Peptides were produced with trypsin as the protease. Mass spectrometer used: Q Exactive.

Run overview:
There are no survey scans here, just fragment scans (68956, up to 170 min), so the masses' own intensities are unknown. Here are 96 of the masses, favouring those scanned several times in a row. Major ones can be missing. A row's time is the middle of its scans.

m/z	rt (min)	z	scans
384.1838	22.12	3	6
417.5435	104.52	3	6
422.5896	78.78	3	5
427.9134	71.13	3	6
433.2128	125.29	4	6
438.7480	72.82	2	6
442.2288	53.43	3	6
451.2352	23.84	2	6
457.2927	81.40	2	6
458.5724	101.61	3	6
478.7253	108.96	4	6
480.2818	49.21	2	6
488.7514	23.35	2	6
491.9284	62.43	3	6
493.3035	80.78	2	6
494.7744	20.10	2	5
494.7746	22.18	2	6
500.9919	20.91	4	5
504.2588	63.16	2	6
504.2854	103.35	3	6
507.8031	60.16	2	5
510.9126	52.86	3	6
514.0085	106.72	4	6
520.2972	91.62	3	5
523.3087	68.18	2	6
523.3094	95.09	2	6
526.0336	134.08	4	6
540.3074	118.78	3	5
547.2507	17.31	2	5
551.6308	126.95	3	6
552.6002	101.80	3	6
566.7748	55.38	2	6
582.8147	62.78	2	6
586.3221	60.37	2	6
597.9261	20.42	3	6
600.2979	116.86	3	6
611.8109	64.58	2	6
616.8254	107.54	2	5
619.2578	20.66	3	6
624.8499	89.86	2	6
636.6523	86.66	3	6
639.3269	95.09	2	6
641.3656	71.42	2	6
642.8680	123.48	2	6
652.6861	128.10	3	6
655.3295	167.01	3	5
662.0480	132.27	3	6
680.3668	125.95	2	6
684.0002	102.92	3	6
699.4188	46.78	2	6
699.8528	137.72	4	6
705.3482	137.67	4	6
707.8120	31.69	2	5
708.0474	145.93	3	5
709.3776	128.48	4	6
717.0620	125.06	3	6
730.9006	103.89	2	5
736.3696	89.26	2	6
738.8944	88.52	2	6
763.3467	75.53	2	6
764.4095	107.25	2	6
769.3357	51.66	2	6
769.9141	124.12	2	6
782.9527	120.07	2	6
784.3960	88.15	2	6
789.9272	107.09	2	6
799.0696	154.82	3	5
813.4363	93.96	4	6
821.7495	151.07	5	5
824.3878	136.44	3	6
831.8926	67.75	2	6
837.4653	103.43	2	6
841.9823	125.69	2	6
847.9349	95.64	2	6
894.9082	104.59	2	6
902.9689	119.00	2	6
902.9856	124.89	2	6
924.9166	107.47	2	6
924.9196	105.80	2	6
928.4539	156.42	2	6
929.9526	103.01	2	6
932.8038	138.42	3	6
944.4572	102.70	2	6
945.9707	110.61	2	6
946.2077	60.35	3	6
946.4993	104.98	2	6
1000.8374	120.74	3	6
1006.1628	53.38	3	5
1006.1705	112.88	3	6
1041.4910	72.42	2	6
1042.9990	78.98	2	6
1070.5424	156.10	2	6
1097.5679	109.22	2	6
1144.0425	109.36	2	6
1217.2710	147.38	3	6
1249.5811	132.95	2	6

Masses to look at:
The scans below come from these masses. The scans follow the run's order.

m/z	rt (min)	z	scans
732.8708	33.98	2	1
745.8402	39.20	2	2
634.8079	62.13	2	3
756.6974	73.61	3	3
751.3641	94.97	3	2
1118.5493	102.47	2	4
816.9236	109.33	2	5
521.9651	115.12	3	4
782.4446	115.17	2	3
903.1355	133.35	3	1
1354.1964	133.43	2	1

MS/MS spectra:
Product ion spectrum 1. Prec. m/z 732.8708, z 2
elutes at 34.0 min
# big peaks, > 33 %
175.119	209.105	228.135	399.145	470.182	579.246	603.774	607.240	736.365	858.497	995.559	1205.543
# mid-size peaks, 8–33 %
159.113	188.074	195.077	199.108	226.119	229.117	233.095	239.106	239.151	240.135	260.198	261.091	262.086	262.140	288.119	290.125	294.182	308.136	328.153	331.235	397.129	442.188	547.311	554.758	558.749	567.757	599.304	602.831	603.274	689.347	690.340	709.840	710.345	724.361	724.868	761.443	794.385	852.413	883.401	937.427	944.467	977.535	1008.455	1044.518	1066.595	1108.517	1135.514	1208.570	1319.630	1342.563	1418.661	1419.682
First choice: TC(cam)HAHPTLSEAIK (confident, 99%)
Identified fragments:
- y(2) +IK, 260.198
- y(3) +A, 331.235
- y(5) +SE, 547.311
- y(7) +TL, 761.443
- y(8) +P, 858.497
- y(9) +H, 995.559
- y(10) +A, 1066.595
- b(2) +TC(cam), 262.086
- b(3) +H, 399.145
- b(4) +A, 470.182
- b(5) +H, 607.240
- b(10)^2+, 567.757
- b(11) +A, 1205.543
- b(11)^2+, 603.274
- y(9)-18, 977.535
- b(10)-18^2+, 558.749
- a(4), 442.188
- a(5), 579.246
- parent-17^2+, 724.361
- int(SEA), 288.119
- int(PTLSEA), 599.304
- parent-17^2+ M+1, 724.868

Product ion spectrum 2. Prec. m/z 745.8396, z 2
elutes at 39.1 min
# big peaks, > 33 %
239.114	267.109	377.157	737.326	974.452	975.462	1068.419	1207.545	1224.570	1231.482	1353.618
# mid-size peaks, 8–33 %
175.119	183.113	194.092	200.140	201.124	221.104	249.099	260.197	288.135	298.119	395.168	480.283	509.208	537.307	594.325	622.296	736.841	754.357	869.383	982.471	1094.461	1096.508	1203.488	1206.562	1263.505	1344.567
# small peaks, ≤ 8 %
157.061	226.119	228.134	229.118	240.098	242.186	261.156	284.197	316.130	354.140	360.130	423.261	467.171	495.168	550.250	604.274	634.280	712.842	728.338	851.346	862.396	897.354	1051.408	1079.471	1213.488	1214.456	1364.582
First choice: HEQNLDC(cam)GGGYIK (confident, 99%)
Identified fragments:
- y(2) +IK, 260.197
- y(3) +Y, 423.261
- y(4) +G, 480.283
- y(5) +G, 537.307
- y(6) +G, 594.325
- y(7) +C(cam), 754.357
- y(8) +D, 869.383
- y(9) +L, 982.471
- y(10) +N, 1096.508
- y(11) +Q, 1224.570
- y(12) +E, 1353.618
- b(2) +HE, 267.109
- b(3) +Q, 395.168
- b(4) +N, 509.208
- b(5) +L, 622.296
- b(6) +D, 737.326
- b(7) +C(cam), 897.354
- b(10) +GGG, 1068.419
- b(11) +Y, 1231.482
- b(12) +I, 1344.567
- y(2)-18, 242.186
- y(11)-18, 1206.562
- y(11)-17, 1207.545
- b(2)-18, 249.099
- b(3)-18, 377.157
- b(11)-17, 1214.456
- a(2), 239.114
- a(11), 1203.488
- parent-18^2+, 736.841
- int(NL-28), 200.140
- int(LD-28), 201.124
- int(NL), 228.134
- int(LD), 229.118

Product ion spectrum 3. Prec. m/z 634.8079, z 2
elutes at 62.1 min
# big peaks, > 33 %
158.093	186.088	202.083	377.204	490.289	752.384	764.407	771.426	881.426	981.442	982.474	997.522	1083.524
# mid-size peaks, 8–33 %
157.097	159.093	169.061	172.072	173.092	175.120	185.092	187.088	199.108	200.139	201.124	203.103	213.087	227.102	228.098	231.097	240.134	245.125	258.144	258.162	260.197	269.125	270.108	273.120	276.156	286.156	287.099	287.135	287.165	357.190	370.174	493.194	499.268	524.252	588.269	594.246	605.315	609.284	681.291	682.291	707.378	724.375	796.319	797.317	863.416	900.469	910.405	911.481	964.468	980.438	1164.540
First choice: NATTEFDLTEK (confident, 99%)
Identified fragments:
- y(2) +EK, 276.156
- y(3) +T, 377.204
- y(4) +L, 490.289
- y(5) +D, 605.315
- y(6) +F, 752.384
- y(7) +E, 881.426
- y(8) +T, 982.474
- y(9) +T, 1083.524
- b(2) +NA, 186.088
- b(3) +T, 287.135
- y(2)-18, 258.144
- y(7)-18, 863.416
- y(8)-18, 964.468
- b(2)-17, 169.061
- b(3)-18, 269.125
- b(3)-17, 270.108
- b(4)-18, 370.174
- a(2), 158.093
- int(AT), 173.092
- int(TT-18), 185.092
- int(TT), 203.103
- int(TE-18), 213.087
- int(TE), 231.097
- int(TEFD), 493.194

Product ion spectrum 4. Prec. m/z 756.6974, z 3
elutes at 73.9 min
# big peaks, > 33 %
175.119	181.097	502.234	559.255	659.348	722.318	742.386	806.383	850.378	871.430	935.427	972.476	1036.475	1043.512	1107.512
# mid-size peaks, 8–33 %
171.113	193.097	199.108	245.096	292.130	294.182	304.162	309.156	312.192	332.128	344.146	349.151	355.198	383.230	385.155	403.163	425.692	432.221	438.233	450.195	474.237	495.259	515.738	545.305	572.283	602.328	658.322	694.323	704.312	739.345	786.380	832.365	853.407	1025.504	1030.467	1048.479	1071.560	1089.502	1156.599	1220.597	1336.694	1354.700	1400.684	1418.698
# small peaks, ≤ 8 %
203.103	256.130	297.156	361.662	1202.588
First choice: M(ox)PSAVGYQPTLATEM(ox)GGLQER (confident, 99%)
Identified fragments:
- y(1) +R, 175.119
- y(2) +E, 304.162
- y(3) +Q, 432.221
- y(4) +L, 545.305
- y(5) +G, 602.328
- y(6) +G, 659.348
- y(7) +M(ox), 806.383
- y(8) +E, 935.427
- y(9) +T, 1036.475
- y(10) +A, 1107.512
- y(11) +L, 1220.597
- y(13) +PT, 1418.698
- b(2) +M(ox)P, 245.096
- b(3) +S, 332.128
- b(4) +A, 403.163
- b(5) +V, 502.234
- b(6) +G, 559.255
- b(7) +Y, 722.318
- b(8) +Q, 850.378
- b(10) +PT, 1048.479
- y(7)-64, 742.386
- y(8)-64, 871.430
- y(9)-64, 972.476
- y(10)-64, 1043.512
- y(10)-18, 1089.502
- y(11)-64, 1156.599
- y(11)-18, 1202.588
- y(13)-64, 1354.700
- y(13)-18, 1400.684
- b(2)-64, 181.097
- b(4)-18, 385.155
- b(5)-64, 438.233
- b(6)-64, 495.259
- b(7)-64, 658.322
- b(7)-18, 704.312
- b(8)-64, 786.380
- b(8)-18, 832.365
- b(10)-18, 1030.467
- a(5), 474.237
- a(7), 694.323
- int(AV), 171.113
- int(PT), 199.108
- int(PSA), 256.130
- int(YQ), 292.130
- int(PTL-18), 294.182
- int(PTL), 312.192
- int(GYQ), 349.151
- int(PSAV), 355.198
- int(PTLA), 383.230

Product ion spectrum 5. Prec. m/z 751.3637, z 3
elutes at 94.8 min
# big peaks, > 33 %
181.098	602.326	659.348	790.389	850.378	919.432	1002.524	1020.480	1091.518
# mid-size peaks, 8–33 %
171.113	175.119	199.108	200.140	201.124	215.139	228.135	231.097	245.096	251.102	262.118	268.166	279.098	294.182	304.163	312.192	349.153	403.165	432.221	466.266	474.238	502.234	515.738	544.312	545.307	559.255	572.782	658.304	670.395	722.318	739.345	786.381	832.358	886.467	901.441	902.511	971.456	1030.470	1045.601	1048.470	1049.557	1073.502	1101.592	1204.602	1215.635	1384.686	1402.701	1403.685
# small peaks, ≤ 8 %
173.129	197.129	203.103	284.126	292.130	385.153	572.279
Against scan 4, the neutral mass is about 16.00 Da lighter. The peaks in common include scan 4's b(8), b(10), y(1), y(2), y(3), y(4), y(5) and y(6). Shifted by that mass: scan 4's y(7) to 790.389, y(8) to 919.432, y(9) to 1020.480, y(10) to 1091.518, y(11) to 1204.602.
First choice: M(ox)PSAVGYQPTLATEMGGLQER (confident, 99%)
Identified fragments:
- y(1) +R, 175.119
- y(2) +E, 304.163
- y(3) +Q, 432.221
- y(4) +L, 545.307
- y(5) +G, 602.326
- y(6) +G, 659.348
- y(7) +M, 790.389
- y(8) +E, 919.432
- y(9) +T, 1020.480
- y(10) +A, 1091.518
- y(11) +L, 1204.602
- y(13) +PT, 1402.701
- b(2) +M(ox)P, 245.096
- b(4) +SA, 403.165
- b(5) +V, 502.234
- b(6) +G, 559.255
- b(7) +Y, 722.318
- b(8) +Q, 850.378
- b(10) +PT, 1048.470
- y(10)-18, 1073.502
- y(13)-18, 1384.686
- b(2)-64, 181.098
- b(4)-18, 385.153
- b(8)-64, 786.381
- b(10)-18, 1030.470
- a(5), 474.238
- int(AV), 171.113
- int(TL-18), 197.129
- int(PT), 199.108
- int(TE-28), 203.103
- int(TL), 215.139
- int(AVG), 228.135
- int(TE), 231.097
- int(YQ), 292.130
- int(PTL-18), 294.182
- int(PTL), 312.192
- int(GYQ), 349.153

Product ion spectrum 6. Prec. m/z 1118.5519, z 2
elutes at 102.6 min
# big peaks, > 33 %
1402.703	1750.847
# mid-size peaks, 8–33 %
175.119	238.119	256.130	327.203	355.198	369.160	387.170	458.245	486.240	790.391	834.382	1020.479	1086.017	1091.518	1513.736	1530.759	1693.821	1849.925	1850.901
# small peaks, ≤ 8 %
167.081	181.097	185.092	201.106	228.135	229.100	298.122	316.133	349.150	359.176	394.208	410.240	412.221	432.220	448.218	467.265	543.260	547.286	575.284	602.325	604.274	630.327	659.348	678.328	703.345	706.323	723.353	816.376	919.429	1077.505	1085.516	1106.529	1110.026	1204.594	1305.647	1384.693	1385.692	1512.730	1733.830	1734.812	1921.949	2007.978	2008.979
Compared with scan 5, the neutral mass is about 15.98 Da lighter. Recurring here: that scan's y(5), y(6), y(7), y(8), y(9), y(10), y(11) and y(13). Shifted by that mass: scan 5's b(7) to 706.323, b(8) to 834.382.
First choice: MPSAVGYQPTLATEMGGLQER (confident, 99%)
Identified fragments:
- y(1) +R, 175.119
- y(3) +QE, 432.220
- y(5) +GL, 602.325
- y(6) +G, 659.348
- y(7) +M, 790.391
- y(8) +E, 919.429
- y(9) +T, 1020.479
- y(10) +A, 1091.518
- y(11) +L, 1204.594
- y(12) +T, 1305.647
- y(13) +P, 1402.703
- y(14) +Q, 1530.759
- y(15) +Y, 1693.821
- y(16) +G, 1750.847
- y(17) +V, 1849.925
- y(19) +SA, 2007.978
- b(2) +MP, 229.100
- b(3) +S, 316.133
- b(4) +A, 387.170
- b(5) +V, 486.240
- b(6) +G, 543.260
- b(7) +Y, 706.323
- b(8) +Q, 834.382
- y(13)-18, 1384.693
- y(14)-17, 1513.736
- y(16)-17, 1733.830
- b(3)-18, 298.122
- b(4)-18, 369.160
- b(8)-18, 816.376
- a(2), 201.106
- a(4), 359.176
- a(5), 458.245
- a(7), 678.328
- parent-17^2+, 1110.026
- int(PS-18), 167.081
- int(PS), 185.092
- int(AVG), 228.135
- int(PSA-18), 238.119
- int(PSA), 256.130
- int(GYQ), 349.150
- int(PSAV), 355.198
- int(PSAVG), 412.221
- int(VGYQ), 448.218
- int(PSAVGY), 575.284
- y(13)-18 M+1, 1385.692
- y(19) M+1, 2008.979

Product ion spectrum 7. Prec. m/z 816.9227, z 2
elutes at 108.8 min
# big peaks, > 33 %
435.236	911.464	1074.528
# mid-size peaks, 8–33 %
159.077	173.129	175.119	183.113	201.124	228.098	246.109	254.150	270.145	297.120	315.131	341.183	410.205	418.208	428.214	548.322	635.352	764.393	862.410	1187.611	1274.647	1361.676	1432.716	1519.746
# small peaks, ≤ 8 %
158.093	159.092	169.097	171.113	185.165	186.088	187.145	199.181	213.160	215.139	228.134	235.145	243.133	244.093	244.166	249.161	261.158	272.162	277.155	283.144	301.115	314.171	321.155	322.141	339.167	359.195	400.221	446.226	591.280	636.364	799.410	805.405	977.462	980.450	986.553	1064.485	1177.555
First choice: ISASSIYFESLPYR (confident, 99%)
Identified fragments:
- y(1) +R, 175.119
- y(3) +PY, 435.236
- y(4) +L, 548.322
- y(5) +S, 635.352
- y(6) +E, 764.393
- y(7) +F, 911.464
- y(8) +Y, 1074.528
- y(9) +I, 1187.611
- y(10) +S, 1274.647
- y(11) +S, 1361.676
- y(12) +A, 1432.716
- y(13) +S, 1519.746
- b(2) +IS, 201.124
- b(3) +A, 272.162
- b(4) +S, 359.195
- b(5) +S, 446.226
- y(1)-17, 158.093
- y(2)-17, 321.155
- y(3)-17, 418.208
- b(2)-18, 183.113
- b(3)-18, 254.150
- b(4)-18, 341.183
- b(5)-18, 428.214
- a(2), 173.129
- a(3), 244.166
- int(SA), 159.077
- int(SAS-18), 228.098
- int(SAS), 246.109
- int(IY-28), 249.161
- int(IY), 277.155

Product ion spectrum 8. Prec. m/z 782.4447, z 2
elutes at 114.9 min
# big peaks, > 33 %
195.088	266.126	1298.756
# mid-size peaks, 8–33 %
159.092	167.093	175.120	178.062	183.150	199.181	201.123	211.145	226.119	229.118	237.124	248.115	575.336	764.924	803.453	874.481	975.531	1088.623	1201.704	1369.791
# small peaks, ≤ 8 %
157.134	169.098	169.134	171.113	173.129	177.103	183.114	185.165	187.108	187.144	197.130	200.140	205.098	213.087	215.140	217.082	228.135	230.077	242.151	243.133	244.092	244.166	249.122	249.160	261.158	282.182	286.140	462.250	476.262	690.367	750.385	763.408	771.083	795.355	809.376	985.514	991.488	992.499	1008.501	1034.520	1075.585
First choice: GHAPLLTALDIGVMR (confident, 99%)
Identified fragments:
- y(1) +R, 175.120
- y(4) +GVM, 462.250
- y(5) +I, 575.336
- y(6) +D, 690.367
- y(7) +L, 803.453
- y(8) +A, 874.481
- y(9) +T, 975.531
- y(10) +L, 1088.623
- y(11) +L, 1201.704
- y(12) +P, 1298.756
- y(13) +A, 1369.791
- b(2) +GH, 195.088
- b(3) +A, 266.126
- b(5) +PL, 476.262
- b(3)-18, 248.115
- a(2), 167.093
- int(AP), 169.098
- int(IG), 171.113
- int(PL-28), 183.150
- int(LT-28), 187.144
- int(LT-18), 197.130
- int(LD-28), 201.123
- int(PL), 211.145
- int(LT), 215.140
- int(LD), 229.118
- int(APL), 282.182
- int(DIG), 286.140

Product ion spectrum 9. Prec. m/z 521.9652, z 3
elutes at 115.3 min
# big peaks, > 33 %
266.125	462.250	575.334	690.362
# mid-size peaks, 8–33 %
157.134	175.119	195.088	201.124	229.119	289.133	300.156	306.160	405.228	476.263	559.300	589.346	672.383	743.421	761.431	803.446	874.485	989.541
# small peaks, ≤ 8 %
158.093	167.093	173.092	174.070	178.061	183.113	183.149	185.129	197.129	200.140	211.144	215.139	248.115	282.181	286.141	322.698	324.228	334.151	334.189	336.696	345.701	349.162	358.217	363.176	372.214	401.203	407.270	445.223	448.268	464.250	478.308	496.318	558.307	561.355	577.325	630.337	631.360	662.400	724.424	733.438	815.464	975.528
The same neutral mass as scan 8, at another charge and at about the same time. Recurring here: that scan's b(5), y(1), y(4), y(5), y(6), y(7), y(8) and y(9).
First choice: GHAPLLTALDIGVMR (confident, 99%)
Identified fragments:
- y(1) +R, 175.119
- y(2) +M, 306.160
- y(3) +V, 405.228
- y(4) +G, 462.250
- y(5) +I, 575.334
- y(6) +D, 690.362
- y(7) +L, 803.446
- y(8) +A, 874.485
- y(9) +T, 975.528
- b(2) +GH, 195.088
- b(3) +A, 266.125
- b(4) +P, 363.176
- b(5) +L, 476.263
- b(6) +L, 589.346
- b(7)^2+ +T, 345.701
- b(8) +A, 761.431
- b(10) +LD, 989.541
- y(1)-17, 158.093
- y(2)-17, 289.133
- y(4)-17, 445.223
- y(5)-17, 558.307
- b(3)-18, 248.115
- b(7)-18, 672.383
- b(7)-18^2+, 336.696
- b(8)-18, 743.421
- b(8)-18^2+, 372.214
- a(2), 167.093
- a(5), 448.268
- a(6), 561.355
- a(8), 733.438
- int(AL-28), 157.134
- int(TA), 173.092
- int(PL-28), 183.149
- int(AL), 185.129
- int(LT-18), 197.129
- int(LD-28), 201.124
- int(PL), 211.144
- int(LT), 215.139
- int(LD), 229.119
- int(APL), 282.181
- int(DIG), 286.141
- int(ALD), 300.156
- int(PLL), 324.228
- int(TALD), 401.203

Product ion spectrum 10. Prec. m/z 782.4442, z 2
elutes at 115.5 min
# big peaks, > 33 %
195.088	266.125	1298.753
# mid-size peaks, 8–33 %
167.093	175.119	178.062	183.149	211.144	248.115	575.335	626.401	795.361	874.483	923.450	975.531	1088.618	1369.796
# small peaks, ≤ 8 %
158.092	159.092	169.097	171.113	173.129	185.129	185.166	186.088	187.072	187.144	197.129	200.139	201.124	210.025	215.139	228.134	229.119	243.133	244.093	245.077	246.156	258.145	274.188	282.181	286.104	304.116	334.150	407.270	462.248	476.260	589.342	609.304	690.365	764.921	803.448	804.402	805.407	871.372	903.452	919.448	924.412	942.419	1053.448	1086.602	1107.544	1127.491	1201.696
Same neutral mass as scan 9, at another charge and at about the same time. Shared peaks include that scan's b(6), y(1), y(4), y(5), y(6), y(7), y(8) and y(9).
First choice: GHAPLLTALDIGVMR (confident, 99%)
Identified fragments:
- y(1) +R, 175.119
- y(4) +GVM, 462.248
- y(5) +I, 575.335
- y(6) +D, 690.365
- y(7) +L, 803.448
- y(8) +A, 874.483
- y(9) +T, 975.531
- y(10) +L, 1088.618
- y(11) +L, 1201.696
- y(12) +P, 1298.753
- y(13) +A, 1369.796
- b(2) +GH, 195.088
- b(3) +A, 266.125
- b(5) +PL, 476.260
- b(6) +L, 589.342
- y(1)-17, 158.092
- b(3)-18, 248.115
- a(2), 167.093
- int(AP), 169.097
- int(IG), 171.113
- int(PL-28), 183.149
- int(AL), 185.129
- int(LT-28), 187.144
- int(LT-18), 197.129
- int(LD-28), 201.124
- int(PL), 211.144
- int(LT), 215.139
- int(LD), 229.119
- int(APL), 282.181

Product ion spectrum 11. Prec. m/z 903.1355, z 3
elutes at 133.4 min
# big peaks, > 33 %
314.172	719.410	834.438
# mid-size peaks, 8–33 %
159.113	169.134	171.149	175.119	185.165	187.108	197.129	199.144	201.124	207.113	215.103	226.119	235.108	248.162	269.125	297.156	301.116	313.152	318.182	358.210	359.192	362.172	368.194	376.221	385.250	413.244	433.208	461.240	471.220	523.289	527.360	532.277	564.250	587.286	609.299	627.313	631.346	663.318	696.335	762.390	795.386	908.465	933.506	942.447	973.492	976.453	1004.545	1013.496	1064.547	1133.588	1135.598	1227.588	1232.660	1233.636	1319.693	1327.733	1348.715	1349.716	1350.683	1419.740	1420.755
First choice: VVDVFAMPQSGTGVSVEAVDPVFQTK (confident, 99%)
Identified fragments:
- y(2) +TK, 248.162
- y(3) +Q, 376.221
- y(4) +F, 523.289
- y(6) +PV, 719.410
- y(7) +D, 834.438
- y(8) +V, 933.506
- y(9) +A, 1004.545
- y(10) +E, 1133.588
- y(11) +V, 1232.660
- y(12) +S, 1319.693
- y(19)^2+, 973.492
- b(2) +VV, 199.144
- b(3) +D, 314.172
- b(4) +V, 413.244
- b(6) +FA, 631.346
- b(7) +M, 762.390
- y(3)-18, 358.210
- y(3)-17, 359.192
- a(2), 171.149
- int(VS-28), 159.113
- int(PV-28), 169.134
- int(VS), 187.108
- int(PV), 197.129
- int(VD), 215.103
- int(PQ), 226.119
- int(PQS), 313.152
- int(VFA), 318.182
- int(DVF), 362.172
- int(DVFA), 433.208
- int(VDVF), 461.240
- int(PQSGT), 471.220

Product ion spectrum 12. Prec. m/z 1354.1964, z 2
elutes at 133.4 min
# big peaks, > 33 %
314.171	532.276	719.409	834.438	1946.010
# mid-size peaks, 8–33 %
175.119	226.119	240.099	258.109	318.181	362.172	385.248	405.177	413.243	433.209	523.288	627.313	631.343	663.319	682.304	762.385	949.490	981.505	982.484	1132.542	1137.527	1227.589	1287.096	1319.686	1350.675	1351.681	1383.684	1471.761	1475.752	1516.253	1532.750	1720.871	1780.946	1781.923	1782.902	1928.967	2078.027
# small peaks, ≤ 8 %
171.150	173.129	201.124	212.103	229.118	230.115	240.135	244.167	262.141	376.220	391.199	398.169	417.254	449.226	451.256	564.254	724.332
The same neutral mass as scan 11, at another charge and at about the same time. Shared peaks include scan 11's b(4), b(6), b(7), y(3), y(4), y(6), y(7) and y(12).
First choice: VVDVFAMPQSGTGVSVEAVDPVFQTK (fairly confident, 90%)
Identified fragments:
- y(3) +QTK, 376.220
- y(4) +F, 523.288
- y(6) +PV, 719.409
- y(7) +D, 834.438
- y(12), 1319.686
- y(17), 1720.871
- b(3) +VVD, 314.171
- b(4) +V, 413.243
- b(6) +FA, 631.343
- b(7) +M, 762.385
- y(19)-17, 1928.967
- a(2), 171.150
- a(4), 385.248
- int(VFA), 318.181
- int(DVF), 362.172
- int(DVFA), 433.209
- int(VFAM), 449.226

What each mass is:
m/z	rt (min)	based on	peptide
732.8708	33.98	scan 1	TC(cam)HAHPTLSEAIK
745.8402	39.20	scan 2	HEQNLDC(cam)GGGYIK
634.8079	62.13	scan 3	NATTEFDLTEK
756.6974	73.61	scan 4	M(ox)PSAVGYQPTLATEM(ox)GGLQER
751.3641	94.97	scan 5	M(ox)PSAVGYQPTLATEMGGLQER
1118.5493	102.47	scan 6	MPSAVGYQPTLATEMGGLQER
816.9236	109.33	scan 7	ISASSIYFESLPYR
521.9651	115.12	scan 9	GHAPLLTALDIGVMR
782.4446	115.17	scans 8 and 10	GHAPLLTALDIGVMR
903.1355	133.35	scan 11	VVDVFAMPQSGTGVSVEAVDPVFQTK
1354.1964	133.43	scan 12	VVDVFAMPQSGTGVSVEAVDPVFQTK